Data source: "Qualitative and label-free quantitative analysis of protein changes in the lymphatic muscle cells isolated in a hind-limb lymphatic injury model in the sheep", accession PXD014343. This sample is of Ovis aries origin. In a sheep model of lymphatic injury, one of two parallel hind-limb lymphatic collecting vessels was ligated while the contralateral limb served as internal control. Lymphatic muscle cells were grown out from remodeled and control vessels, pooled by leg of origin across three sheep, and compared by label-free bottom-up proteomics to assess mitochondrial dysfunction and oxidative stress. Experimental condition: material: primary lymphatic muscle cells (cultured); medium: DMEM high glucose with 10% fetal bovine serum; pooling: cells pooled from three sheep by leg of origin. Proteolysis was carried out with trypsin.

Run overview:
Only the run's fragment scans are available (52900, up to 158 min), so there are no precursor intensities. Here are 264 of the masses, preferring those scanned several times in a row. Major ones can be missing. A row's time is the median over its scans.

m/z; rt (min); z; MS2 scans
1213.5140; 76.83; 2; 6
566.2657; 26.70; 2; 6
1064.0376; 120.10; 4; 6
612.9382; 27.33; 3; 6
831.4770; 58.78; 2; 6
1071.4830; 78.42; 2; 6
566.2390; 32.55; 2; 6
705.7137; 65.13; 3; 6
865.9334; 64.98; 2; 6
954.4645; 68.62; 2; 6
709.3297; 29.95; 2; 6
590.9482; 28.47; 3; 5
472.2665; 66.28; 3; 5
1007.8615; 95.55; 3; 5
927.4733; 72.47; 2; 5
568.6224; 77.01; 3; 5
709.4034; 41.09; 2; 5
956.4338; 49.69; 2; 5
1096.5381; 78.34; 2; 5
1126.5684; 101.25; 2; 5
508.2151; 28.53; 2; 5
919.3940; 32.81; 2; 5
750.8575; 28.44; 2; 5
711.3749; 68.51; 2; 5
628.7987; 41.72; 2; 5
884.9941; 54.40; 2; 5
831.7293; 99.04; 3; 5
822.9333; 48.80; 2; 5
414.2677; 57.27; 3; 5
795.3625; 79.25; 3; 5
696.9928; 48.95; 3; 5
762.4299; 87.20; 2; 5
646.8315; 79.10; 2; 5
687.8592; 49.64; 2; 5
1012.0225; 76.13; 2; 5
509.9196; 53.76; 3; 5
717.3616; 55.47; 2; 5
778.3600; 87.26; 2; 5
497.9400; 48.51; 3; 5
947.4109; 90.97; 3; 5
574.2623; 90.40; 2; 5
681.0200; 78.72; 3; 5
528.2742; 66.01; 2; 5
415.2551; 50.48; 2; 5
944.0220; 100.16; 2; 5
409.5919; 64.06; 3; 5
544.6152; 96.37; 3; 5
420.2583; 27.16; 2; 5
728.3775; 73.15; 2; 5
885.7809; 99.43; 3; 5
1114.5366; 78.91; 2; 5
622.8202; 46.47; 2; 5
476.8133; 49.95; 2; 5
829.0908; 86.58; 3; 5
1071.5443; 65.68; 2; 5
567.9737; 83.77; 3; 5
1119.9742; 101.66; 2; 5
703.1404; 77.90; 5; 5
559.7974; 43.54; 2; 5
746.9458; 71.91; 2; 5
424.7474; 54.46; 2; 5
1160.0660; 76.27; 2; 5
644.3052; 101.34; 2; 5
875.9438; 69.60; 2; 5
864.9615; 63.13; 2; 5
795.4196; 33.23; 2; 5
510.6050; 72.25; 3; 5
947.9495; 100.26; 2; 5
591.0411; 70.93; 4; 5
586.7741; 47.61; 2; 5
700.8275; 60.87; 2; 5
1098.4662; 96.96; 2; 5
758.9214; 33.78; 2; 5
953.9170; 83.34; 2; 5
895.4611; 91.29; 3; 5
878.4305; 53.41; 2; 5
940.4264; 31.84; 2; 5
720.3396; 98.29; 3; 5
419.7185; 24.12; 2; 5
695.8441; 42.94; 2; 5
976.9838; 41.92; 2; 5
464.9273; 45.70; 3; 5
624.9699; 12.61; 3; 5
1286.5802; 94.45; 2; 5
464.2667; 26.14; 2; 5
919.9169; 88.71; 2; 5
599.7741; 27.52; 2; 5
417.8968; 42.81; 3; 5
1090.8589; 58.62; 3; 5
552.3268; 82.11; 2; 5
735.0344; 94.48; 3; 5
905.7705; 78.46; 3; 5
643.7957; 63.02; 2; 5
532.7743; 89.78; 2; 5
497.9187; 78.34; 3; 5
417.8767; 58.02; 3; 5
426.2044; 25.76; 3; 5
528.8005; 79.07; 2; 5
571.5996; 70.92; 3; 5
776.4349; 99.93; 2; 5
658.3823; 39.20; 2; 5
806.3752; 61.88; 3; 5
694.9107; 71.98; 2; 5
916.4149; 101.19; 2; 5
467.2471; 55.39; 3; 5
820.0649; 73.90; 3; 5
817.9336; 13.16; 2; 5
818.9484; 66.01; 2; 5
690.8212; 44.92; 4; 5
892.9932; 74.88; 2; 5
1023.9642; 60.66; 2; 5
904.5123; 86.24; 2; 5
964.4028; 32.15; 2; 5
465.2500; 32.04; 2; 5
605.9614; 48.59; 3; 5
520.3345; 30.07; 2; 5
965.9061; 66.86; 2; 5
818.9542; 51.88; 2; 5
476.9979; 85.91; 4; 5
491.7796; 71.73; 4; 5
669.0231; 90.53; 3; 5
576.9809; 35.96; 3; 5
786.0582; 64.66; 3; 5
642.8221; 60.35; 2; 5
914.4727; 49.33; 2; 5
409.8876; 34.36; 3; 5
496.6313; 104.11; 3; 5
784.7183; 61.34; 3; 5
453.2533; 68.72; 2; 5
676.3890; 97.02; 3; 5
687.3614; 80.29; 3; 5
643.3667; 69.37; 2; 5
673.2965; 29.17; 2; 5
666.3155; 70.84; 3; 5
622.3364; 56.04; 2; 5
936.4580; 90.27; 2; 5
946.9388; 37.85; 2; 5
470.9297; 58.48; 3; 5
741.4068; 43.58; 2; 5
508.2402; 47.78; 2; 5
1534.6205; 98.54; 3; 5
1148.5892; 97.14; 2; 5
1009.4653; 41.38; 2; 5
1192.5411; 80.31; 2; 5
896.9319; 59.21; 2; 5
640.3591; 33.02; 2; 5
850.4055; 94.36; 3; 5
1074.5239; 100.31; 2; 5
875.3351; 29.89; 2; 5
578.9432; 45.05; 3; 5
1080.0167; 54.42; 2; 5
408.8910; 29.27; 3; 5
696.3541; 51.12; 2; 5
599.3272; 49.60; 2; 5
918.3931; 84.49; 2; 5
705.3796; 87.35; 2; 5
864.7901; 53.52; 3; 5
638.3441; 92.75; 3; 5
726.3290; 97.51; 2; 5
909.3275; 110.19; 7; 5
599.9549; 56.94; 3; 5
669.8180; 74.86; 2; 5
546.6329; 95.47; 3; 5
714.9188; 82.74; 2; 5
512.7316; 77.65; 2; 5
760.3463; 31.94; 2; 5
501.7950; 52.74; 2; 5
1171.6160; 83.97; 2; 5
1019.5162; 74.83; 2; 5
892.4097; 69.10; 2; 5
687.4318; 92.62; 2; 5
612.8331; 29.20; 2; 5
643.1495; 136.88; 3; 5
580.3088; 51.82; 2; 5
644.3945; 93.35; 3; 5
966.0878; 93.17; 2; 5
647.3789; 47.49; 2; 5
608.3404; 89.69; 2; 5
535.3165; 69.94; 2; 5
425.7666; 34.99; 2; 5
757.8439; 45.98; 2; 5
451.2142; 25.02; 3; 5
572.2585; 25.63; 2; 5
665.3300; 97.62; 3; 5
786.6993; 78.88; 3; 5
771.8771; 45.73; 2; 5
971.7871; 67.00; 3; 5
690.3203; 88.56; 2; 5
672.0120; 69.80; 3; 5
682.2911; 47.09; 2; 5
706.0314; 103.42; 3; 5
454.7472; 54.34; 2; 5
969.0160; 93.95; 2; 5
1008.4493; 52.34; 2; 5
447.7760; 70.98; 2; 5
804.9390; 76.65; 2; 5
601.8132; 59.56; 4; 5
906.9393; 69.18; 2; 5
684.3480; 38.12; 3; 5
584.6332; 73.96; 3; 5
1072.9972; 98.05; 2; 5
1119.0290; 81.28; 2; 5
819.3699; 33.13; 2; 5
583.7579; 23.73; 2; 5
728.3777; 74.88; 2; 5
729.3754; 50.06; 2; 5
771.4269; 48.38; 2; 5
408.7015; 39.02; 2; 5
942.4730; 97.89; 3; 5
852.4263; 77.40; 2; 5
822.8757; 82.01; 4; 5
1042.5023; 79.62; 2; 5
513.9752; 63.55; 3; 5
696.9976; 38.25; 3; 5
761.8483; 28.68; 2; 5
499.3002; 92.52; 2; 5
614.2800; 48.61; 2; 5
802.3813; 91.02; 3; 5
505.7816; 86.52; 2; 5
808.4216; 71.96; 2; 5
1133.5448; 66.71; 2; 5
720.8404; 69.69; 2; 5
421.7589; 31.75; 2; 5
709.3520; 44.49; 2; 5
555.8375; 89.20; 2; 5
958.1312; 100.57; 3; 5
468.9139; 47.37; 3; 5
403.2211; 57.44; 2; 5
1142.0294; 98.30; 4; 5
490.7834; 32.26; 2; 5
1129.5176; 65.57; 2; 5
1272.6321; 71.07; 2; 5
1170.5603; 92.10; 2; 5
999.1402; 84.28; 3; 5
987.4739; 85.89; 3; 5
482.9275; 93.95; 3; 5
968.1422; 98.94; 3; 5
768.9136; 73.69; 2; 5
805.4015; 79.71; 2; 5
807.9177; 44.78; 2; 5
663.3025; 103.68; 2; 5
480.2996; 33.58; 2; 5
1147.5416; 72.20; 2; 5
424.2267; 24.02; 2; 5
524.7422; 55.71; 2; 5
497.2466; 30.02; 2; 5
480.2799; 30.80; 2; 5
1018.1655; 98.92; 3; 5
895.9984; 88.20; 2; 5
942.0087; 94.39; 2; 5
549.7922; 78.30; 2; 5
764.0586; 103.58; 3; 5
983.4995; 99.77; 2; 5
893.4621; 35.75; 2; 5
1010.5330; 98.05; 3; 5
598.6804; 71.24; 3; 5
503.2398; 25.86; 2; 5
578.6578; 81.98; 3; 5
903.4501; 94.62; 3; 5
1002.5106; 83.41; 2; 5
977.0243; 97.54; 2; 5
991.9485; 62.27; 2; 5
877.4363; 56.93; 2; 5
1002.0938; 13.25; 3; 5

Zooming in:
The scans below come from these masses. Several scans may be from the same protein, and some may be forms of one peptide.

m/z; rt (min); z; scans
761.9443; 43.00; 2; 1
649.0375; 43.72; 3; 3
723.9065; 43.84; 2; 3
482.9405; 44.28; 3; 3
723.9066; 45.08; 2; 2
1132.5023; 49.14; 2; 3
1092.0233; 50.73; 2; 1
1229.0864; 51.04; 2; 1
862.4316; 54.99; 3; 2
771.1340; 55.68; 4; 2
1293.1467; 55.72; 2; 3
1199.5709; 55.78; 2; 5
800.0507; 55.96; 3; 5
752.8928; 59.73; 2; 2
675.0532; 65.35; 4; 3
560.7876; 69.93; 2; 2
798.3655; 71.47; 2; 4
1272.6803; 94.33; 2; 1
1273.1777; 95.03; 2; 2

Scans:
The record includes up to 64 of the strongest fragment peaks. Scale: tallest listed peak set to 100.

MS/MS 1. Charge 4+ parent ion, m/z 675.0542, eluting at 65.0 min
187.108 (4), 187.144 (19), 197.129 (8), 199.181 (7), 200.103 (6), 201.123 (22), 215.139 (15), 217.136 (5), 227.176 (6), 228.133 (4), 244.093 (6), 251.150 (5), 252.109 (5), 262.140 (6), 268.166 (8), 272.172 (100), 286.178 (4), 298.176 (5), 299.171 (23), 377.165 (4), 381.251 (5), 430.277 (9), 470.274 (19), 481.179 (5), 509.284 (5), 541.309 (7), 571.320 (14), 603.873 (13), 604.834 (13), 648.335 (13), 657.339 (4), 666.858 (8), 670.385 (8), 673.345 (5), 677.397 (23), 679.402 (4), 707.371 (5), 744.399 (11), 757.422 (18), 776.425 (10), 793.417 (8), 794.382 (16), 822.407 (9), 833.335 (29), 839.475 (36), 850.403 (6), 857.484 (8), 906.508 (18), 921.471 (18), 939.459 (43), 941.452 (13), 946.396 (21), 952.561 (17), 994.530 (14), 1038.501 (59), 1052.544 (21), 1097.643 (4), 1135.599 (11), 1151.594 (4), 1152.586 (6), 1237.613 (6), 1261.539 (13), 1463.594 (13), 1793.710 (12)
Best match: HNNDSQHIWESDSNEFSVIADPR
Confidence: near certain, 99%
From: Endoplasmin (JEQ12_014739, A0A6P3TF14)
Peaks accounted for:
| m/z | ion |
|---|---|
| 252.109 | b2 |
| 272.172 | y2 |
| 481.179 | b4 |
| 571.320 | y5 |
| 670.385 | y6 |
| 757.422 | y7 |
| 833.335 | b7 |
| 1261.539 | b10 |
| 1463.594 | b12 |
| 1793.710 | b15 |

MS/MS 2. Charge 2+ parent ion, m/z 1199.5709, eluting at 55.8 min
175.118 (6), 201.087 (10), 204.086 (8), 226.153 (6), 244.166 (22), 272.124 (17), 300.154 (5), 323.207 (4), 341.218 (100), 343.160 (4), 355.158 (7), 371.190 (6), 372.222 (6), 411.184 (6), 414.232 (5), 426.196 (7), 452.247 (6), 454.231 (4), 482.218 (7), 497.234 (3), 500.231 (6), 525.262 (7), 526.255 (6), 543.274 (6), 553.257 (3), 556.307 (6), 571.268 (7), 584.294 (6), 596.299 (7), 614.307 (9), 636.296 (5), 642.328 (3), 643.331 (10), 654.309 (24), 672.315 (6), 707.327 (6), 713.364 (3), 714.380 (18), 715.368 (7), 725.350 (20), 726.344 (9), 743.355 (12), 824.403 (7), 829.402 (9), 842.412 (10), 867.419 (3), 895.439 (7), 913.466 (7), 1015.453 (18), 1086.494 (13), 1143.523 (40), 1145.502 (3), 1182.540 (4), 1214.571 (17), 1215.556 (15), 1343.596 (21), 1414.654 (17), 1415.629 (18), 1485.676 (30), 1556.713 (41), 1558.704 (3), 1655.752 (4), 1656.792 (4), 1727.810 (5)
Best match: EVAEAATAVAAAEAGAGEDASSQPPK
Confidence: near certain, 99%
From: Synaptic vesicle membrane protein VAT-1 homolog (JEQ12_002706, A0A6P7EIR5)
Peaks accounted for:
| m/z | ion |
|---|---|
| 201.087 | internal-AE |
| 226.153 | y2-H2O |
| 244.166 | y2 |
| 272.124 | internal-AEA |
| 300.154 | b3 |
| 323.207 | y3-H2O |
| 341.218 | y3 |
| 343.160 | internal-AEAA |
| 371.190 | internal-VAEA |
| 411.184 | b4-H2O |
| 452.247 | y4-NH3 |
| 482.218 | b5-H2O |
| 500.231 | b5 |
| 543.274 | a6 |
| 553.257 | b6-H2O |
| 556.307 | y5 |
| 571.268 | b6 |
| 643.331 | y6 |
| 654.309 | b7-H2O |
| 672.315 | b7 |
| 714.380 | y7 |
| 725.350 | b8-H2O |
| 743.355 | b8 |
| 824.403 | b9-H2O |
| 829.402 | y8 |
| 842.412 | b9 |
| 895.439 | b10-H2O |
| 913.466 | b10 |
| 1015.453 | y10 |
| 1086.494 | y11 |
| 1143.523 | y12 |
| 1214.571 | y13 |
| 1343.596 | y14 |
| 1414.654 | y15 |
| 1485.676 | y16 |
| 1556.713 | y17 |

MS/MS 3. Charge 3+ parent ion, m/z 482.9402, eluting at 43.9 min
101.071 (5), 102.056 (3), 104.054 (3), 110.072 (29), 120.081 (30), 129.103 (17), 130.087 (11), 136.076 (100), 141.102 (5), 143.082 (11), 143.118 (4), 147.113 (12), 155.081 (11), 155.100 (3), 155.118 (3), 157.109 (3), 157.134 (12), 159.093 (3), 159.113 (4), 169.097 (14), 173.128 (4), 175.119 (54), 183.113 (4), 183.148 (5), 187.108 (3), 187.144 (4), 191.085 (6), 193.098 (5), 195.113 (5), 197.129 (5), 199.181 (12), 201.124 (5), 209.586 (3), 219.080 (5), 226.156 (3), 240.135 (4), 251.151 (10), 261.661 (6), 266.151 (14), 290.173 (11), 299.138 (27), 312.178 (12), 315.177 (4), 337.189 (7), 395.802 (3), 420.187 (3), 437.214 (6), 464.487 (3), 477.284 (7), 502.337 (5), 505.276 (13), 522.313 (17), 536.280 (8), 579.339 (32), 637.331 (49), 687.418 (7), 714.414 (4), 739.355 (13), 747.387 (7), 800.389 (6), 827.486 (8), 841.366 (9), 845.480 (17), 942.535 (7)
Best match: PAAPPAPGTGQLTLR
Confidence: near certain, 99%
From: Synaptic vesicle membrane protein VAT-1 homolog (JEQ12_002706, A0A6P7EIR5)
Peaks accounted for:
| m/z | ion |
|---|---|
| 101.071 | imm. Q |
| 141.102 | a2 |
| 157.109 | y1-H2O |
| 169.097 | b2 |
| 175.119 | y1 |
| 240.135 | b3 |
| 337.189 | b4 |
| 477.284 | a6 |
| 502.337 | y4 |
| 505.276 | b6 |
| 687.418 | y6 |
| 827.486 | y8-H2O |
| 845.480 | y8 |
| 942.535 | y9 |

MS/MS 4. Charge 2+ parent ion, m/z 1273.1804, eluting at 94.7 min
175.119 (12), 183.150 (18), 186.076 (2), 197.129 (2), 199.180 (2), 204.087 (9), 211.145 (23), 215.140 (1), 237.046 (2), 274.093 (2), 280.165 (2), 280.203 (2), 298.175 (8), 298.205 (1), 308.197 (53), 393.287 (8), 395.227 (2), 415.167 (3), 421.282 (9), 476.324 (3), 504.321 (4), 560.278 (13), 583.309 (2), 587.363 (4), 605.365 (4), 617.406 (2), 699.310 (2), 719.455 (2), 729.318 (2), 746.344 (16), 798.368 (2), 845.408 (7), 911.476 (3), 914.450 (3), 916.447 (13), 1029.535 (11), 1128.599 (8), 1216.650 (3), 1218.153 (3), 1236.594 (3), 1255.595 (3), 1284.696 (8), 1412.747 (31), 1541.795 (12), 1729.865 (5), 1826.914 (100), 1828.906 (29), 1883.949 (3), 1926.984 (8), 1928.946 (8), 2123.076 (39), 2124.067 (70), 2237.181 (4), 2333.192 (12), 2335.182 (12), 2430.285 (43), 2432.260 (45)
Best match: LPPLPVTPGMEGAGVVIAVGEGVNDR as its M+1 isotope
Confidence: near certain, 99%
From: Synaptic vesicle membrane protein VAT-1 homolog (JEQ12_002706, A0A6P7EIR5)
Peaks accounted for:
| m/z | ion |
|---|---|
| 175.119 | y1 |
| 183.150 | a2 |
| 197.129 | internal-PV |
| 211.145 | b2 |
| 280.165 | internal-PVT-H2O |
| 280.203 | a3 |
| 298.175 | internal-PVT |
| 308.197 | b3 |
| 393.287 | a4 |
| 395.227 | internal-PVTP |
| 415.167 | internal-PGME |
| 421.282 | b4 |
| 504.321 | internal-PPLPV |
| 560.278 | y5 |
| 605.365 | internal-PPLPVT |
| 617.406 | b6 |
| 729.318 | y7-NH3 |
| 746.344 | y7 |
| 845.408 | y8 |
| 916.447 | y9 |
| 1029.535 | y10 |
| 1128.599 | y11 |
| 1284.696 | y13 |
| 1412.747 | y15 |
| 1541.795 | y16 |
| 1729.865 | y18 |
| 1826.914 | y19 |
| 2124.067 | y22 |
| 2237.181 | y23 |

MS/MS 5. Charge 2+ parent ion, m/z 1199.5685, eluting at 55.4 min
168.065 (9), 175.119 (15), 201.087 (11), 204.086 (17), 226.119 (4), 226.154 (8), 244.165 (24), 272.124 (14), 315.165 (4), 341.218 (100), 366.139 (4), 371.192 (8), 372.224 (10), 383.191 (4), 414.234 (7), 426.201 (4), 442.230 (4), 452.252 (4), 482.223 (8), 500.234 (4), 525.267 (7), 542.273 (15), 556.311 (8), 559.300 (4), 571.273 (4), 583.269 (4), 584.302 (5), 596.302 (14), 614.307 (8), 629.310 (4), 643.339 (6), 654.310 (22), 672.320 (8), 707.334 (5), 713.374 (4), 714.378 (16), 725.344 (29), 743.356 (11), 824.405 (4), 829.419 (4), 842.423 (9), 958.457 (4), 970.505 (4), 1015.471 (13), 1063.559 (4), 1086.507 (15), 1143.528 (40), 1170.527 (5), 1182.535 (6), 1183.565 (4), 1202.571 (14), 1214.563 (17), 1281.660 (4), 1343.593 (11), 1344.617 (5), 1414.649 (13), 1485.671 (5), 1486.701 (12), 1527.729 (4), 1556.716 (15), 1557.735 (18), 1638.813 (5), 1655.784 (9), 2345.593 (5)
Same precursor as scan 2 and at about the same time. Shared peaks include that scan's y7, y10, y11, y12, y13, y15, y16 and y17.
Best match: EVAEAATAVAAAEAGAGEDASSQPPK
Confidence: near certain, 98%
From: Synaptic vesicle membrane protein VAT-1 homolog (JEQ12_002706, A0A6P7EIR5)
Peaks accounted for:
| m/z | ion |
|---|---|
| 201.087 | internal-AE |
| 226.119 | internal-QP |
| 226.154 | y2-H2O |
| 244.165 | y2 |
| 272.124 | internal-AEA |
| 315.165 | internal-AATA |
| 341.218 | y3 |
| 371.192 | internal-VAEA |
| 452.252 | y4-NH3 |
| 482.223 | b5-H2O |
| 500.234 | b5 |
| 556.311 | y5 |
| 571.273 | b6 |
| 643.339 | y6 |
| 654.310 | b7-H2O |
| 672.320 | b7 |
| 714.378 | y7 |
| 725.344 | b8-H2O |
| 743.356 | b8 |
| 842.423 | b9 |
| 1015.471 | y10 |
| 1086.507 | y11 |
| 1143.528 | y12 |
| 1214.563 | y13 |
| 1414.649 | y15 |
| 1485.671 | y16 |
| 1556.716 | y17 |
| 1655.784 | y18 |

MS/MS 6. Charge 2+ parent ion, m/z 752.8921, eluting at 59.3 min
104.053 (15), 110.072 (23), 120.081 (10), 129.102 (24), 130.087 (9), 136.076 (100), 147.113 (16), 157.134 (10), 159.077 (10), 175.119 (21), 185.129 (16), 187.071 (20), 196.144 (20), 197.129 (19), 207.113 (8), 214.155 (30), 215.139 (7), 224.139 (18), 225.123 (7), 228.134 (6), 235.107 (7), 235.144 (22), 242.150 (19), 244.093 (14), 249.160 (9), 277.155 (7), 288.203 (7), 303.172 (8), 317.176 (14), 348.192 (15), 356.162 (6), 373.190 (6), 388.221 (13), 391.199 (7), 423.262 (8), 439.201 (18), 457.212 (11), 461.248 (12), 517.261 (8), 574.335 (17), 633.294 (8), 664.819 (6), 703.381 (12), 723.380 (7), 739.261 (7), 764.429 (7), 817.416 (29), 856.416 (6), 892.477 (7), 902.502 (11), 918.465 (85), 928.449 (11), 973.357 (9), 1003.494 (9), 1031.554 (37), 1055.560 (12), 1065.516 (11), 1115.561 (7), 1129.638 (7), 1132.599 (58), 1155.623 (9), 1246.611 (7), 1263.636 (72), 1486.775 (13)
Best match: QLMTLTNELSQAR
Confidence: near certain, 99%
From: FERM domain-containing protein (JEQ12_018975, A0A836CZM5)
Peaks accounted for:
| m/z | ion |
|---|---|
| 104.053 | imm. M |
| 175.119 | y1 |
| 197.129 | internal-TL-H2O |
| 214.155 | a2 |
| 215.139 | internal-TL |
| 224.139 | b2-H2O |
| 225.123 | b2-NH3 |
| 242.150 | b2 |
| 244.093 | internal-NE |
| 356.162 | b3-NH3 |
| 373.190 | b3 |
| 457.212 | b4-NH3 |
| 461.248 | y4 |
| 574.335 | y5 |
| 817.416 | y7 |
| 918.465 | y8 |
| 1031.554 | y9 |
| 1115.561 | y10-NH3 |
| 1132.599 | y10 |
| 1246.611 | y11-NH3 |
| 1263.636 | y11 |

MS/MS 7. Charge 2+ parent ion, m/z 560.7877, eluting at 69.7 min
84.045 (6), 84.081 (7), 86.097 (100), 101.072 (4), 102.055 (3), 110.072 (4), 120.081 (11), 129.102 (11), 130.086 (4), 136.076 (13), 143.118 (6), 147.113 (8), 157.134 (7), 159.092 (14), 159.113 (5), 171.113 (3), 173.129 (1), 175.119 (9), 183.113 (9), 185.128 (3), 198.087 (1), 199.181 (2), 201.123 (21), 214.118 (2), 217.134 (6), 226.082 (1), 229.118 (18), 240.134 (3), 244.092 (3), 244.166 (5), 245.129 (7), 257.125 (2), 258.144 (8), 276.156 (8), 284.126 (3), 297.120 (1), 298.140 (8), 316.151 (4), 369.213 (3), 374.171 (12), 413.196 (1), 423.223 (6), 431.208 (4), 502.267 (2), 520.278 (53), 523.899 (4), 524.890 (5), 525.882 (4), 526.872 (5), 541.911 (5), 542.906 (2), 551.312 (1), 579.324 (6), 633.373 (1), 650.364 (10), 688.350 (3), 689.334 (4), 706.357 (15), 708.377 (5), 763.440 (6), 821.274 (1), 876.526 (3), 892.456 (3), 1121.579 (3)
Best match: IDSVWPFEK
Confidence: near certain, 99%
From: Synaptic vesicle membrane protein VAT-1 homolog (JEQ12_002706, A0A6P7EIR5)
Peaks accounted for:
| m/z | ion |
|---|---|
| 84.045 | imm. E-H2O |
| 84.081 | imm. K-NH3 |
| 86.097 | imm. L/I |
| 102.055 | imm. E |
| 120.081 | imm. F |
| 129.102 | y1-H2O |
| 130.086 | y1-NH3 |
| 147.113 | y1 |
| 159.092 | imm. W |
| 201.123 | a2 |
| 217.134 | internal-PF-CO |
| 229.118 | b2 |
| 245.129 | internal-PF |
| 258.144 | y2-H2O |
| 276.156 | y2 |
| 298.140 | b3-H2O |
| 316.151 | b3 |
| 374.171 | internal-PFE |
| 423.223 | y3 |
| 431.208 | internal-WPF |
| 502.267 | y4-H2O |
| 520.278 | y4 |
| 688.350 | y5-H2O |
| 689.334 | y5-NH3 |
| 706.357 | y5 |
| 892.456 | y7 |

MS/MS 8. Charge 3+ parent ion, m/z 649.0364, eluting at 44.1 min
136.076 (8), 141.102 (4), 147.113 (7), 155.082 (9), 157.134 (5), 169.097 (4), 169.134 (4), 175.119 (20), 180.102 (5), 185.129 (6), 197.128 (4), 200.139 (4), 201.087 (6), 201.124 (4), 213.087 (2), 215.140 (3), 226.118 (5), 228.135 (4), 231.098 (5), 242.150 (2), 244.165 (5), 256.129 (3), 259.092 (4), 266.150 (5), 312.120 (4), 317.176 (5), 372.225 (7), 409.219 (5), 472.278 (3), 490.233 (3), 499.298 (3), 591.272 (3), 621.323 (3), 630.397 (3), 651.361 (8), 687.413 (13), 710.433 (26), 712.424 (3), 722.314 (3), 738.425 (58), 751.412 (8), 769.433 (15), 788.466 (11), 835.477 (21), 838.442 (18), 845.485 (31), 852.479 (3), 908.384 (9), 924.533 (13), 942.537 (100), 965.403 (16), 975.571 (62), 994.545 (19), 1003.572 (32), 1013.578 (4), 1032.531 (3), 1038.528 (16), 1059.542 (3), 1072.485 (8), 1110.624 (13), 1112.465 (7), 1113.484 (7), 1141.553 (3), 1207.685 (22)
Relative to scan 3, this peptide measures about 498.29 Da heavier. The peaks in common include that scan's y1, y6, y8 and y9. Shifted by that mass: that scan's b3 to 738.425 (b7 here), b4 to 835.477 (b8 here), b6 to 1003.572 (b10 here).
Best match: LQTRPAAPPAPGTGQLTLR
Confidence: near certain, 99%
From: Synaptic vesicle membrane protein VAT-1 homolog (JEQ12_002706, A0A6P7EIR5)
Peaks accounted for:
| m/z | ion |
|---|---|
| 141.102 | internal-PA-CO |
| 155.082 | internal-PG |
| 169.097 | internal-PA |
| 175.119 | y1 |
| 197.128 | internal-LT-H2O |
| 215.140 | internal-LT |
| 226.118 | internal-APG |
| 242.150 | b2 |
| 256.129 | internal-PGT |
| 266.150 | internal-APP |
| 372.225 | y3-NH3 |
| 499.298 | b4 |
| 630.397 | y5 |
| 687.413 | y6 |
| 710.433 | a7 |
| 738.425 | b7 |
| 788.466 | y7 |
| 835.477 | b8 |
| 845.485 | y8 |
| 852.479 | y17++ |
| 924.533 | y9-H2O |
| 942.537 | y9 |
| 975.571 | a10 |
| 1003.572 | b10 |
| 1013.578 | y10 |
| 1110.624 | y11 |
| 1207.685 | y12 |

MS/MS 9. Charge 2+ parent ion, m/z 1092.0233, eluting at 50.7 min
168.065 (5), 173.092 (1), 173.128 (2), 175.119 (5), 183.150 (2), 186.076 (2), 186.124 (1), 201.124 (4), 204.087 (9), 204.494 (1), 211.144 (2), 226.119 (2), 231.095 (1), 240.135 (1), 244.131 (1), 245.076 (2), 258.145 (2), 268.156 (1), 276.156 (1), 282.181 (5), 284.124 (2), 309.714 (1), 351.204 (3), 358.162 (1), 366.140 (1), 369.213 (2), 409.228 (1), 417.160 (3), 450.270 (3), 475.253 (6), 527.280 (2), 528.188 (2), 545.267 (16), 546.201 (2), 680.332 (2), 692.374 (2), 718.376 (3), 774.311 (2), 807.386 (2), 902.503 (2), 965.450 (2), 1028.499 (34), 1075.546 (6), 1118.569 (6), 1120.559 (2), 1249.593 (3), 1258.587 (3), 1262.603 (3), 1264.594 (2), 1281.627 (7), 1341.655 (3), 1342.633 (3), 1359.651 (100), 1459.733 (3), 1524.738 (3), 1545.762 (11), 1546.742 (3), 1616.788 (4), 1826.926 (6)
Best match: ATEDELDKYSEALKDAQEK
Confidence: very likely, 90%
From: Tropomyosin 1 (TPM1, A0AC11BAQ7)
Peaks accounted for:
| m/z | ion |
|---|---|
| 173.092 | b2 |
| 258.145 | y2-H2O |
| 276.156 | y2 |
| 284.124 | b3-H2O |
| 417.160 | b4 |
| 475.253 | y4 |
| 528.188 | b5-H2O |
| 546.201 | b5 |
| 718.376 | y6 |
| 774.311 | b7 |
| 902.503 | y8 |
| 1118.569 | y10 |
| 1264.594 | y11-NH3 |
| 1281.627 | y11 |
| 1524.738 | y13 |

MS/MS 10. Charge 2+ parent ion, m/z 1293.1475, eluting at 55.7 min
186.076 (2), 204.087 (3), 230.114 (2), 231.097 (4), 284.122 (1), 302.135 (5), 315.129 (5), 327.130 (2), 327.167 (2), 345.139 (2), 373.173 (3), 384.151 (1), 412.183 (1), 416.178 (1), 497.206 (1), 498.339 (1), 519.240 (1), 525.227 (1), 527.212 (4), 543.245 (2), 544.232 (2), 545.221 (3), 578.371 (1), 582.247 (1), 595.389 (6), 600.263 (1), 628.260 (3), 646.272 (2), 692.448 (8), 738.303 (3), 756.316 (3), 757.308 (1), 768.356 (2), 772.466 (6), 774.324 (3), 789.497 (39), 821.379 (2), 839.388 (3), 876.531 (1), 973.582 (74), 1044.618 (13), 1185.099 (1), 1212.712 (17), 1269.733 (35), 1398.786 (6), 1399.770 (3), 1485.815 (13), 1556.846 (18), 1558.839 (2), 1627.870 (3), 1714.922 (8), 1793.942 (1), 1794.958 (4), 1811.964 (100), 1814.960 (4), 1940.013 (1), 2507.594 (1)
Best match: TEAAGDTQPSAASEGPAAPSPPPPLLR
Confidence: near certain, 99%
From: Synaptic vesicle membrane protein VAT-1 homolog (JEQ12_002706, A0A6P7EIR5)
Peaks accounted for:
| m/z | ion |
|---|---|
| 230.114 | internal-TQ |
| 231.097 | b2 |
| 284.122 | b3-H2O |
| 302.135 | b3 |
| 315.129 | internal-AAGD |
| 327.130 | internal-DTQ-H2O |
| 327.167 | internal-TQP |
| 345.139 | internal-DTQ |
| 373.173 | b4 |
| 412.183 | b5-H2O |
| 498.339 | y4 |
| 527.212 | b6-H2O |
| 543.245 | internal-PSAASE |
| 545.221 | b6 |
| 578.371 | y5-NH3 |
| 595.389 | y5 |
| 628.260 | b7-H2O |
| 646.272 | b7 |
| 692.448 | y6 |
| 756.316 | b8-H2O |
| 757.308 | b8-NH3 |
| 772.466 | y7-NH3 |
| 774.324 | b8 |
| 789.497 | y7 |
| 876.531 | y8 |
| 973.582 | y9 |
| 1044.618 | y10 |
| 1212.712 | y12 |
| 1269.733 | y13 |
| 1398.786 | y14 |
| 1485.815 | y15 |
| 1556.846 | y16 |
| 1627.870 | y17 |
| 1714.922 | y18 |
| 1793.942 | y19-H2O |
| 1794.958 | y19-NH3 |
| 1811.964 | y19 |
| 1940.013 | y20 |

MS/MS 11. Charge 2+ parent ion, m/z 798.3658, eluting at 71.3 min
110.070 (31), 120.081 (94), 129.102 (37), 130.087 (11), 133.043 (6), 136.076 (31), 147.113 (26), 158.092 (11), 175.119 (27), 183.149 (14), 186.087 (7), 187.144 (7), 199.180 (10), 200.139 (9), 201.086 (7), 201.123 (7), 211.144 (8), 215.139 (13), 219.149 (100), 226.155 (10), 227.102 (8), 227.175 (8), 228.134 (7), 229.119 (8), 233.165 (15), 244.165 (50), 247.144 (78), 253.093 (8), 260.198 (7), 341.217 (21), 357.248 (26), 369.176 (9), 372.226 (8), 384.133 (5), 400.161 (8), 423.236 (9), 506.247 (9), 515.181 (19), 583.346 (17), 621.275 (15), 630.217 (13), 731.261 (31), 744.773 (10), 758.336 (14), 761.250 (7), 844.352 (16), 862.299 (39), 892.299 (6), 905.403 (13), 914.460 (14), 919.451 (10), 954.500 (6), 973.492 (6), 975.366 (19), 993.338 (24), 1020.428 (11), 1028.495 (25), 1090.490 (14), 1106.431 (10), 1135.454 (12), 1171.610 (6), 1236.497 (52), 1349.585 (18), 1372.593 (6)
Best match: VFITDDFHDMMPK
Confidence: near certain, 99%
From: Endoplasmin (JEQ12_014739, A0A6P3TF14)
Peaks accounted for:
| m/z | ion |
|---|---|
| 110.070 | imm. H |
| 120.081 | imm. F |
| 129.102 | y1-H2O |
| 130.087 | y1-NH3 |
| 147.113 | y1 |
| 187.144 | internal-IT-CO |
| 215.139 | internal-IT |
| 219.149 | a2 |
| 226.155 | y2-H2O |
| 244.165 | y2 |
| 247.144 | b2 |
| 253.093 | internal-HD |
| 384.133 | internal-HDM |
| 400.161 | internal-DFH |
| 506.247 | y4 |
| 621.275 | y5 |
| 758.336 | y6 |
| 905.403 | y7 |
| 1020.428 | y8 |
| 1090.490 | b9 |
| 1135.454 | y9 |
| 1236.497 | y10 |
| 1349.585 | y11 |

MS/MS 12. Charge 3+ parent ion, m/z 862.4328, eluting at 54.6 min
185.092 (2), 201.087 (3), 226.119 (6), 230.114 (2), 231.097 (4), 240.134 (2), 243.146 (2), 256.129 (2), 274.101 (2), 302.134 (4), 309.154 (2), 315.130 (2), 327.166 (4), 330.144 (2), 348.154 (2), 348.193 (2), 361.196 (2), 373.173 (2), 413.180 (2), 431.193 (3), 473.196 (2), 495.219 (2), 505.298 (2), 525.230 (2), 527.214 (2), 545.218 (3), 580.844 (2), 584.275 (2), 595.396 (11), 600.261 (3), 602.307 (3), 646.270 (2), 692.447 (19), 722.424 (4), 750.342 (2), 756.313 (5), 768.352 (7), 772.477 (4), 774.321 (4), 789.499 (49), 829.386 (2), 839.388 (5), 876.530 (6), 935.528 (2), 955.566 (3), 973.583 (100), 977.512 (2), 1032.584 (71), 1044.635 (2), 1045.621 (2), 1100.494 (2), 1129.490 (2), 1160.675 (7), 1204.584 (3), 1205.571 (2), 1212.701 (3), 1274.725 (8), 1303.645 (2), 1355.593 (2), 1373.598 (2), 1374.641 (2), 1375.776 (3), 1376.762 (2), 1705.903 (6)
Same neutral mass as scan 10, at another charge. The peaks in common include scan 10's b8, y5, y6, y7, y8, y9, y10 and y12.
Best match: TEAAGDTQPSAASEGPAAPSPPPPLLR
Confidence: near certain, 99%
From: Synaptic vesicle membrane protein VAT-1 homolog (JEQ12_002706, A0A6P7EIR5)
Peaks accounted for:
| m/z | ion |
|---|---|
| 185.092 | internal-PS |
| 201.087 | internal-EA |
| 226.119 | internal-QP |
| 230.114 | internal-TQ |
| 231.097 | b2 |
| 240.134 | internal-PAA |
| 256.129 | internal-PSA |
| 274.101 | internal-GDT |
| 302.134 | b3 |
| 309.154 | internal-TQP-H2O |
| 315.130 | internal-AAGD |
| 327.166 | internal-TQP |
| 373.173 | b4 |
| 527.214 | b6-H2O |
| 545.218 | b6 |
| 595.396 | y5 |
| 646.270 | b7 |
| 692.447 | y6 |
| 756.313 | b8-H2O |
| 772.477 | y7-NH3 |
| 774.321 | b8 |
| 789.499 | y7 |
| 876.530 | y8 |
| 955.566 | y9-H2O |
| 973.583 | y9 |
| 1044.635 | y10 |
| 1100.494 | b12 |
| 1212.701 | y12 |
| 1355.593 | b15-H2O |
| 1373.598 | b15 |

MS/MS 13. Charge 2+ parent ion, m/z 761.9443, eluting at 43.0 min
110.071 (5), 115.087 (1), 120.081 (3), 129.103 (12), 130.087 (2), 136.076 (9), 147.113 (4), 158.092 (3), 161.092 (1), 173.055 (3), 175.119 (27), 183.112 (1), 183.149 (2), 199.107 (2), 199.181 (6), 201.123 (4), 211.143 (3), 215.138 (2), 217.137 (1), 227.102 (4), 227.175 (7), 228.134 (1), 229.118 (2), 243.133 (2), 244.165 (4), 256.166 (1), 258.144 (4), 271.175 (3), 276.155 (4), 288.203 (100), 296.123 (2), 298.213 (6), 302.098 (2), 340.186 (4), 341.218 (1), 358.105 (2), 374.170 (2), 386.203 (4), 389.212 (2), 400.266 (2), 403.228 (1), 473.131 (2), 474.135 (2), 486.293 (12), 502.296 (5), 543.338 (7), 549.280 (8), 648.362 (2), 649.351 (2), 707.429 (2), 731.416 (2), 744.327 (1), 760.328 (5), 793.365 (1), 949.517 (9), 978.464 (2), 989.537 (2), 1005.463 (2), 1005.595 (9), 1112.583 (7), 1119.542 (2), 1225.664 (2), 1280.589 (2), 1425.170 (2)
Best match: LLALYNQGHIKPR
Confidence: near certain, 99%
From: Synaptic vesicle membrane protein VAT-1 homolog (JEQ12_002706, A0A6P7EIR5)
Peaks accounted for:
| m/z | ion |
|---|---|
| 110.071 | imm. H |
| 136.076 | imm. Y |
| 158.092 | y1-NH3 |
| 175.119 | y1 |
| 199.181 | a2 |
| 227.175 | b2 |
| 298.213 | b3 |
| 400.266 | y3 |
| 707.429 | y6 |
| 949.517 | y8 |
| 1112.583 | y9 |
| 1225.664 | y10 |

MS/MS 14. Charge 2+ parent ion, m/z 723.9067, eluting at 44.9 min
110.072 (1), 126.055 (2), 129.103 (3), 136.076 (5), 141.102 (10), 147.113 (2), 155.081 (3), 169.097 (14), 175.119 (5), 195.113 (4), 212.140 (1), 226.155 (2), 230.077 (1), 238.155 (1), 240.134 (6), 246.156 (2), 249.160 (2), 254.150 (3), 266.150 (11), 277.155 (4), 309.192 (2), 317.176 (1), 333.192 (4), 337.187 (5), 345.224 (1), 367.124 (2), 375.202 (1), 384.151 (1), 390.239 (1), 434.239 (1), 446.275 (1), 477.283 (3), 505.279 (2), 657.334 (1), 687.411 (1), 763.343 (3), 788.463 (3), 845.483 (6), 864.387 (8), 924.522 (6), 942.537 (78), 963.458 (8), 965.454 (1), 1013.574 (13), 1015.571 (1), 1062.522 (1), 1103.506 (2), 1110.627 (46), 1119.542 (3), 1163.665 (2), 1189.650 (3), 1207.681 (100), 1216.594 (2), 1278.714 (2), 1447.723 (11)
Same neutral mass as scan 3, at another charge. Recurring here: that scan's b2, b3, b4, b6, y1, y6, y8 and y9.
Best match: PAAPPAPGTGQLTLR
Confidence: near certain, 99%
From: Synaptic vesicle membrane protein VAT-1 homolog (JEQ12_002706, A0A6P7EIR5)
Peaks accounted for:
| m/z | ion |
|---|---|
| 141.102 | a2 |
| 155.081 | internal-PG |
| 169.097 | b2 |
| 175.119 | y1 |
| 195.113 | internal-PP |
| 212.140 | a3 |
| 240.134 | b3 |
| 266.150 | internal-APP |
| 309.192 | a4 |
| 337.187 | b4 |
| 434.239 | b5 |
| 477.283 | a6 |
| 505.279 | b6 |
| 687.411 | y6 |
| 788.463 | y7 |
| 845.483 | y8 |
| 924.522 | y9-H2O |
| 942.537 | y9 |
| 1013.574 | y10 |
| 1110.627 | y11 |
| 1207.681 | y12 |
| 1278.714 | y13 |

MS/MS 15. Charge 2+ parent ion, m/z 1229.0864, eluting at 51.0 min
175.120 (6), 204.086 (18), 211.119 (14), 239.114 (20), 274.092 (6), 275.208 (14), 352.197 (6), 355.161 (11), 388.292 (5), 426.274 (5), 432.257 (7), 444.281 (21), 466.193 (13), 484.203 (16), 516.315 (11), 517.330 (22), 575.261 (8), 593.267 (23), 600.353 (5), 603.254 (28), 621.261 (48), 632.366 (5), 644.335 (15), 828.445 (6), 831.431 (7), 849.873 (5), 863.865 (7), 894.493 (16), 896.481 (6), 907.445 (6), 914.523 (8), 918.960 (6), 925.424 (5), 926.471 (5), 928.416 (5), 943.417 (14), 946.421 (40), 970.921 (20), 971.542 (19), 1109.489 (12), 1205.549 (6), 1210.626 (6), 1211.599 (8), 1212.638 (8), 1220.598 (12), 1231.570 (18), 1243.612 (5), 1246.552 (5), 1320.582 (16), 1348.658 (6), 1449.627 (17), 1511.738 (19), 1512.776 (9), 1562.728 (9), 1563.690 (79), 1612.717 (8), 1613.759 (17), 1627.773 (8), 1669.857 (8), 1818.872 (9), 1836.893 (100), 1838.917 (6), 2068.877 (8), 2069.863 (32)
Best match: EN(-nh3)GVTHPIDYHTTDYVDEIKK
Confidence: likely, 70%
Not ruled out: other, long shot, 30%
From: Synaptic vesicle membrane protein VAT-1 homolog (JEQ12_002706, A0A6P7EIR5), if the peptide is right
Peaks accounted for:
| m/z | ion |
|---|---|
| 211.119 | internal-TH-CO |
| 239.114 | internal-TH |
| 275.208 | y2 |
| 355.161 | internal-N(-nh3)GVT |
| 388.292 | y3 |
| 466.193 | b5-H2O |
| 484.203 | b5 |
| 517.330 | y4 |
| 593.267 | a6 |
| 603.254 | b6-H2O |
| 621.261 | b6 |
| 632.366 | y5 |
| 863.865 | b15++ |
| 894.493 | y7 |
| 918.960 | y15++ |
| 928.416 | b9-H2O |
| 946.421 | b9 |
| 970.921 | b17++ |
| 1109.489 | b10 |
| 1211.599 | y10 |
| 1246.552 | b11 |
| 1348.658 | y11 |
| 1511.738 | y12 |
| 1563.690 | b14 |
| 1818.872 | y15-H2O |
| 1836.893 | y15 |
| 2069.863 | b18 |

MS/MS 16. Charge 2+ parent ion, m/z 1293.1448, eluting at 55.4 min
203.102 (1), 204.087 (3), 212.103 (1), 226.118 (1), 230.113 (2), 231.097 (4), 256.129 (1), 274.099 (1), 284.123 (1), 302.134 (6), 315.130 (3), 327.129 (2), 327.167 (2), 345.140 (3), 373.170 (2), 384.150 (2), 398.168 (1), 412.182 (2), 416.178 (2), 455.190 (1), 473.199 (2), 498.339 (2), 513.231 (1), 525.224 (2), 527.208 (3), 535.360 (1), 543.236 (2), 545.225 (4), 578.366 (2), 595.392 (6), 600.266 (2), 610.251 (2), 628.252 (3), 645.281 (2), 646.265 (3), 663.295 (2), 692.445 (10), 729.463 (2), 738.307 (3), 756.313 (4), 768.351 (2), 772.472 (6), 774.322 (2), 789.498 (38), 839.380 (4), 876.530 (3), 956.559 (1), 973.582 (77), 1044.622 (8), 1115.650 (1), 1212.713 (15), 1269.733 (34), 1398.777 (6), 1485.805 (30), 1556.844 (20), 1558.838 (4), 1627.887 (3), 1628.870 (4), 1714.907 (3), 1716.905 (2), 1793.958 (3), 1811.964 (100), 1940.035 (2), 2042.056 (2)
The same neutral mass as scan 12, in a different charge state. Recurring here: that scan's b8, y5, y6, y7, y8, y9, y10 and y12.
Best match: TEAAGDTQPSAASEGPAAPSPPPPLLR
Confidence: near certain, 99%
From: Synaptic vesicle membrane protein VAT-1 homolog (JEQ12_002706, A0A6P7EIR5)
Peaks accounted for:
| m/z | ion |
|---|---|
| 203.102 | a2 |
| 212.103 | internal-TQ-H2O |
| 226.118 | internal-QP |
| 230.113 | internal-TQ |
| 231.097 | b2 |
| 256.129 | internal-PSA |
| 284.123 | b3-H2O |
| 302.134 | b3 |
| 315.130 | internal-AAGD |
| 327.129 | internal-DTQ-H2O |
| 327.167 | internal-TQP |
| 345.140 | internal-DTQ |
| 373.170 | b4 |
| 412.182 | b5-H2O |
| 498.339 | y4 |
| 527.208 | b6-H2O |
| 545.225 | b6 |
| 578.366 | y5-NH3 |
| 595.392 | y5 |
| 628.252 | b7-H2O |
| 646.265 | b7 |
| 692.445 | y6 |
| 756.313 | b8-H2O |
| 772.472 | y7-NH3 |
| 774.322 | b8 |
| 789.498 | y7 |
| 876.530 | y8 |
| 956.559 | y9-NH3 |
| 973.582 | y9 |
| 1044.622 | y10 |
| 1115.650 | y11 |
| 1212.713 | y12 |
| 1269.733 | y13 |
| 1398.777 | y14 |
| 1485.805 | y15 |
| 1556.844 | y16 |
| 1627.887 | y17 |
| 1714.907 | y18 |
| 1793.958 | y19-H2O |
| 1811.964 | y19 |
| 1940.035 | y20 |

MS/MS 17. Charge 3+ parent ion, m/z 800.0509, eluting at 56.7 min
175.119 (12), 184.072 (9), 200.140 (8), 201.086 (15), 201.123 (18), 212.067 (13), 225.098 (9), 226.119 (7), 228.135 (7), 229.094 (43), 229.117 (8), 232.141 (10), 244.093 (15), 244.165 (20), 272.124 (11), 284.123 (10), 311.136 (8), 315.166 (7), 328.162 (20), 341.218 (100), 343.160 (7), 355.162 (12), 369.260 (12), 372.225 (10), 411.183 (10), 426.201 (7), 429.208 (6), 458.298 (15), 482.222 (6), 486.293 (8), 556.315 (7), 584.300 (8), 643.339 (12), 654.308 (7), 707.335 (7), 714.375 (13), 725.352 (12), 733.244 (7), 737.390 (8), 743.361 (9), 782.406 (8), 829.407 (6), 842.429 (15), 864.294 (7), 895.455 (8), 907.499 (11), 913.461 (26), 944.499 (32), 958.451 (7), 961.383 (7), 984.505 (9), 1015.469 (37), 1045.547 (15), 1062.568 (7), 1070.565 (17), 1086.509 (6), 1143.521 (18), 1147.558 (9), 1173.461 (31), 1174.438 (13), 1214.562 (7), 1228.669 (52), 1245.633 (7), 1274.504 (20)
The same neutral mass as scan 2, at another charge. Shared peaks include that scan's y5, y6, y7, y8, y10, y11, y12 and y13.
Best match: EVAEAATAVAAAEAGAGEDASSQPPK
Confidence: near certain, 99%
From: Synaptic vesicle membrane protein VAT-1 homolog (JEQ12_002706, A0A6P7EIR5)
Peaks accounted for:
| m/z | ion |
|---|---|
| 201.123 | a2 |
| 229.117 | b2 |
| 244.165 | y2 |
| 272.124 | internal-AEA |
| 315.166 | internal-AATA |
| 341.218 | y3 |
| 343.160 | internal-AEAA |
| 411.183 | b4-H2O |
| 482.222 | b5-H2O |
| 556.315 | y5 |
| 643.339 | y6 |
| 654.308 | b7-H2O |
| 714.375 | y7 |
| 725.352 | b8-H2O |
| 743.361 | b8 |
| 829.407 | y8 |
| 842.429 | b9 |
| 895.455 | b10-H2O |
| 913.461 | b10 |
| 958.451 | y9 |
| 984.505 | b11 |
| 1015.469 | y10 |
| 1086.509 | y11 |
| 1143.521 | y12 |
| 1214.562 | y13 |

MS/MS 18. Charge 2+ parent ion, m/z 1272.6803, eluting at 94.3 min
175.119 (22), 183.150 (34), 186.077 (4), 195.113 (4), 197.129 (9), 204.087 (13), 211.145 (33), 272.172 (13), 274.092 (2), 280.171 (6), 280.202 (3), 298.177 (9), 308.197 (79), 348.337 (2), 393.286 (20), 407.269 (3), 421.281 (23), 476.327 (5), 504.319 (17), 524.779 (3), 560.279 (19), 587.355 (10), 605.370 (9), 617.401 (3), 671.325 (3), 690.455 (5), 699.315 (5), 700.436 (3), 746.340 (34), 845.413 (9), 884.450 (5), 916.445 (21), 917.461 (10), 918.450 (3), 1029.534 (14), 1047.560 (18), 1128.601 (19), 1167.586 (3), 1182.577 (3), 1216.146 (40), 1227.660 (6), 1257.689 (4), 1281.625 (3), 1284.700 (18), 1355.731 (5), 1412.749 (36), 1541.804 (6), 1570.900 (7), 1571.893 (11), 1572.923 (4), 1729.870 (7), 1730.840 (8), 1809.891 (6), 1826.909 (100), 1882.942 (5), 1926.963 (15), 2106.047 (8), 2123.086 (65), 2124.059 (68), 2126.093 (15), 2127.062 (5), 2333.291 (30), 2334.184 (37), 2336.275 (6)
Best match: LPPLPVTPGMEGAGVVIAVGEGVNDR
Confidence: near certain, 99%
From: Synaptic vesicle membrane protein VAT-1 homolog (JEQ12_002706, A0A6P7EIR5)
Peaks accounted for:
| m/z | ion |
|---|---|
| 175.119 | y1 |
| 183.150 | a2 |
| 195.113 | internal-PP |
| 197.129 | internal-PV |
| 211.145 | b2 |
| 280.202 | a3 |
| 298.177 | internal-PVT |
| 308.197 | b3 |
| 393.286 | a4 |
| 421.281 | b4 |
| 504.319 | internal-PPLPV |
| 560.279 | y5 |
| 605.370 | internal-PPLPVT |
| 617.401 | b6 |
| 700.436 | b7-H2O |
| 746.340 | y7 |
| 845.413 | y8 |
| 916.445 | y9 |
| 1029.534 | y10 |
| 1128.601 | y11 |
| 1216.146 | y25++ |
| 1227.660 | y12 |
| 1284.700 | y13 |
| 1355.731 | y14 |
| 1412.749 | y15 |
| 1541.804 | y16 |
| 1729.870 | y18 |
| 1809.891 | y19-NH3 |
| 1826.909 | y19 |
| 2106.047 | y22-H2O |
| 2124.059 | y22 |

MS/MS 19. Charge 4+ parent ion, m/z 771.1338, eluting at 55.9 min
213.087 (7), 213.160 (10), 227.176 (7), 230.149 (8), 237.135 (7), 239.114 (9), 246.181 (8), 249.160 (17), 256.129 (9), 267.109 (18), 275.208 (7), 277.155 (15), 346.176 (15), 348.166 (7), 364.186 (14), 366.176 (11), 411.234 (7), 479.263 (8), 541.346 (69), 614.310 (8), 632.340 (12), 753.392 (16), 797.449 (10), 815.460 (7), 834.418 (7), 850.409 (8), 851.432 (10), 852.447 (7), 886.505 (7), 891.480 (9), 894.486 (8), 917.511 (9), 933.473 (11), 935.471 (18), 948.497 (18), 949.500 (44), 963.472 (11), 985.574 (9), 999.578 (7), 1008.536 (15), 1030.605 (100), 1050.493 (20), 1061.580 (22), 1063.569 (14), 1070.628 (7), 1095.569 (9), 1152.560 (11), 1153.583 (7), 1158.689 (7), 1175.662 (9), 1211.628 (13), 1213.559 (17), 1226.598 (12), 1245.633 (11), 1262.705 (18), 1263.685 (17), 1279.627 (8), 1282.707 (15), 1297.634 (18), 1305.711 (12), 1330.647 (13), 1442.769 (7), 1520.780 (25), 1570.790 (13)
Best match: HEVLKEN(deam)GVTHPIDYHTTDYVDEIKK
Confidence: very likely, 85%
Not ruled out: other, long shot, 15%
From: Synaptic vesicle membrane protein VAT-1 homolog (JEQ12_002706, A0A6P7EIR5)
Peaks accounted for:
| m/z | ion |
|---|---|
| 239.114 | a2 |
| 267.109 | b2 |
| 275.208 | y2 |
| 348.166 | b3-H2O |
| 366.176 | b3 |
| 479.263 | b4 |
| 614.310 | b11-H2O++ |
| 851.432 | b7 |
| 894.486 | y7 |
| 1211.628 | y10 |
| 1245.633 | b11 |
| 1330.647 | y11-H2O |
| 1570.790 | b14 |

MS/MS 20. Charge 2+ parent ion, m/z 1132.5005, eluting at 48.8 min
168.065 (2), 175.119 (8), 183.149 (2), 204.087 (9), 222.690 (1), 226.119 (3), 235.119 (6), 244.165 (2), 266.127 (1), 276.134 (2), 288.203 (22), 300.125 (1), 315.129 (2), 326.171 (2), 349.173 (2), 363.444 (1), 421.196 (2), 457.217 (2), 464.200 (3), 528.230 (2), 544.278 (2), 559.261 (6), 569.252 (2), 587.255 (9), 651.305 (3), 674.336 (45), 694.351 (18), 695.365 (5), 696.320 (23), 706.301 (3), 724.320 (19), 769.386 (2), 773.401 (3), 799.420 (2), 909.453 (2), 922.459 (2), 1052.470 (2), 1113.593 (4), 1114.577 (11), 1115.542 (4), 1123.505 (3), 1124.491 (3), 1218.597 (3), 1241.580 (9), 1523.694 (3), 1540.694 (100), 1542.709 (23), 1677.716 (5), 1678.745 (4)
Best match: FQSSHHPSDMTSLDQYVER
Confidence: very likely, 90%
From: Endoplasmin (JEQ12_014739, A0A6P3TF14)
Peaks accounted for:
| m/z | ion |
|---|---|
| 175.119 | y1 |
| 235.119 | internal-HP |
| 276.134 | b2 |
| 559.261 | a5 |
| 587.255 | b5 |
| 694.351 | y5 |
| 696.320 | a6 |
| 706.301 | b6-H2O |
| 724.320 | b6 |
| 922.459 | y7 |
| 1123.505 | prec-H2O++ |
| 1241.580 | y10 |
| 1540.694 | y13 |

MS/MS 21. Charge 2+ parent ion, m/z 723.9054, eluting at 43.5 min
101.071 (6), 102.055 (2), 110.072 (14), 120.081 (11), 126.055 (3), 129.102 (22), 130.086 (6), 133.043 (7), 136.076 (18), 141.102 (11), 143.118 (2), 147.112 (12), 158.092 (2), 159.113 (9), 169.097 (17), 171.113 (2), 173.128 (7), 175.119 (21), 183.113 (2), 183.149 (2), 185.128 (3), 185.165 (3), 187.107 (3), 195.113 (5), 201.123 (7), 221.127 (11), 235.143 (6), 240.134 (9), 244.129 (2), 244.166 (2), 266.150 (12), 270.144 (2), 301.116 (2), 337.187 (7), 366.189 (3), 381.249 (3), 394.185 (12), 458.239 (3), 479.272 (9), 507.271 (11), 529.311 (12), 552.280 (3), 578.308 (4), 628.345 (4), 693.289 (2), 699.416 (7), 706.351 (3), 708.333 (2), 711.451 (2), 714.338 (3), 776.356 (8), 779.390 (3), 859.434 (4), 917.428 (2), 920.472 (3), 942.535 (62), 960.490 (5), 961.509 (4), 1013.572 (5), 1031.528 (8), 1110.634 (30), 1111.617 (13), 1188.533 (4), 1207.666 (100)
The same neutral mass as scan 3, at another charge and at about the same time. Shared peaks include scan 3's b2, b3, b4, y1 and y9.
Best match: PAAPPAPGTGQLTLR
Confidence: very likely, 85%
Not ruled out: other, long shot, 15%
From: Synaptic vesicle membrane protein VAT-1 homolog (JEQ12_002706, A0A6P7EIR5)
Peaks accounted for:
| m/z | ion |
|---|---|
| 101.071 | imm. Q |
| 141.102 | a2 |
| 158.092 | y1-NH3 |
| 169.097 | b2 |
| 175.119 | y1 |
| 195.113 | internal-PP |
| 240.134 | b3 |
| 266.150 | internal-APP |
| 337.187 | b4 |
| 942.535 | y9 |
| 1013.572 | y10 |
| 1110.634 | y11 |

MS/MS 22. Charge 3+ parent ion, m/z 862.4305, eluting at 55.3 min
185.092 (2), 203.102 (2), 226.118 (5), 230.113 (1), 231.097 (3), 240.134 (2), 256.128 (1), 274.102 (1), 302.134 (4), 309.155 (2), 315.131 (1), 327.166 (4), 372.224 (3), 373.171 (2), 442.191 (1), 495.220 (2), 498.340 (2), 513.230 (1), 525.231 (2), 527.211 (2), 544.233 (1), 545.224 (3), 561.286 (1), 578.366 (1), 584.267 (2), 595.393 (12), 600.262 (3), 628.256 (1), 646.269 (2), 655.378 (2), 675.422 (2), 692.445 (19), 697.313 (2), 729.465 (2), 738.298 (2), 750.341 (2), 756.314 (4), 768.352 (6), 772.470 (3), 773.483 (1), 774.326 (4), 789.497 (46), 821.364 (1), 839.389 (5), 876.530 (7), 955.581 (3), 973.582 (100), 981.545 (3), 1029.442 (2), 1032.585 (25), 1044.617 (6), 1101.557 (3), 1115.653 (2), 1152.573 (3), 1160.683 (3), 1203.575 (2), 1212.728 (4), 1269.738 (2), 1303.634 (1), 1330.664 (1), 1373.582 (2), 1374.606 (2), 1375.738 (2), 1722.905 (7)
The same neutral mass as scan 16, in a different charge state and at about the same time. Recurring here: scan 16's y5, y6, y7, y8, y9, y10, y11 and y13.
Best match: TEAAGDTQPSAASEGPAAPSPPPPLLR
Confidence: near certain, 99%
From: Synaptic vesicle membrane protein VAT-1 homolog (JEQ12_002706, A0A6P7EIR5)
Peaks accounted for:
| m/z | ion |
|---|---|
| 185.092 | internal-PS |
| 203.102 | a2 |
| 226.118 | internal-QP |
| 230.113 | internal-TQ |
| 231.097 | b2 |
| 240.134 | internal-PAA |
| 256.128 | internal-PSA |
| 274.102 | internal-GDT |
| 302.134 | b3 |
| 309.155 | internal-TQP-H2O |
| 315.131 | internal-AAGD |
| 327.166 | internal-TQP |
| 373.171 | b4 |
| 442.191 | internal-DTQP |
| 498.340 | y4 |
| 527.211 | b6-H2O |
| 545.224 | b6 |
| 578.366 | y5-NH3 |
| 595.393 | y5 |
| 628.256 | b7-H2O |
| 646.269 | b7 |
| 675.422 | y6-NH3 |
| 692.445 | y6 |
| 756.314 | b8-H2O |
| 772.470 | y7-NH3 |
| 774.326 | b8 |
| 789.497 | y7 |
| 876.530 | y8 |
| 955.581 | y9-H2O |
| 973.582 | y9 |
| 1029.442 | b11 |
| 1044.617 | y10 |
| 1115.653 | y11 |
| 1269.738 | y13 |
| 1373.582 | b15 |

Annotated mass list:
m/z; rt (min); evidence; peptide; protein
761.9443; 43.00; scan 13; LLALYNQGHIKPR; Synaptic vesicle membrane protein VAT-1 homolog (A0A6P7EIR5)
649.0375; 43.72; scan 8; LQTRPAAPPAPGTGQLTLR; Synaptic vesicle membrane protein VAT-1 homolog (A0A6P7EIR5)
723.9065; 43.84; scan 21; PAAPPAPGTGQLTLR; Synaptic vesicle membrane protein VAT-1 homolog (A0A6P7EIR5)
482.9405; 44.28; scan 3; PAAPPAPGTGQLTLR; Synaptic vesicle membrane protein VAT-1 homolog (A0A6P7EIR5)
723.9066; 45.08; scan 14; PAAPPAPGTGQLTLR; Synaptic vesicle membrane protein VAT-1 homolog (A0A6P7EIR5)
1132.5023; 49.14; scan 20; FQSSHHPSDMTSLDQYVER; Endoplasmin (A0A6P3TF14)
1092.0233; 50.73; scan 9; ATEDELDKYSEALKDAQEK; TPM1
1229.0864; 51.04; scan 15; EN(-nh3)GVTHPIDYHTTDYVDEIKK (uncertain); Synaptic vesicle membrane protein VAT-1 homolog (A0A6P7EIR5), if the peptide is right
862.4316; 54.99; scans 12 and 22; TEAAGDTQPSAASEGPAAPSPPPPLLR; Synaptic vesicle membrane protein VAT-1 homolog (A0A6P7EIR5)
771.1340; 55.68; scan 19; HEVLKEN(deam)GVTHPIDYHTTDYVDEIKK; Synaptic vesicle membrane protein VAT-1 homolog (A0A6P7EIR5)
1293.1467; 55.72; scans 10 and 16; TEAAGDTQPSAASEGPAAPSPPPPLLR; Synaptic vesicle membrane protein VAT-1 homolog (A0A6P7EIR5)
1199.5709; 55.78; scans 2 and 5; EVAEAATAVAAAEAGAGEDASSQPPK; Synaptic vesicle membrane protein VAT-1 homolog (A0A6P7EIR5)
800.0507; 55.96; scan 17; EVAEAATAVAAAEAGAGEDASSQPPK; Synaptic vesicle membrane protein VAT-1 homolog (A0A6P7EIR5)
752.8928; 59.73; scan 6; QLMTLTNELSQAR; FERM domain-containing protein (A0A836CZM5)
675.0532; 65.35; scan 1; HNNDSQHIWESDSNEFSVIADPR; Endoplasmin (A0A6P3TF14)
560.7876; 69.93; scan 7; IDSVWPFEK; Synaptic vesicle membrane protein VAT-1 homolog (A0A6P7EIR5)
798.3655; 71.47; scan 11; VFITDDFHDMMPK; Endoplasmin (A0A6P3TF14)
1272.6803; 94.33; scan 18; LPPLPVTPGMEGAGVVIAVGEGVNDR; Synaptic vesicle membrane protein VAT-1 homolog (A0A6P7EIR5)
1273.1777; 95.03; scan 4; LPPLPVTPGMEGAGVVIAVGEGVNDR as its M+1 isotope; Synaptic vesicle membrane protein VAT-1 homolog (A0A6P7EIR5)

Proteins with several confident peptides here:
- Scans 1, 11 and 20: 3 peptides of Endoplasmin (JEQ12_014739, A0A6P3TF14). These scans cover residues 215-237, 416-428 and 512-530 of its 804 residues.
- Scans 2, 3, 4, 5, 7, 8, 10, 12, 13, 14, 16, 17, 18, 19, 21 and 22: 8 peptides of Synaptic vesicle membrane protein VAT-1 homolog (JEQ12_002706, A0A6P7EIR5). These scans cover residues 6-58, 73-91, 112-137, 235-260 and 354-375 of its 402 residues. Scan 15 may belong here too.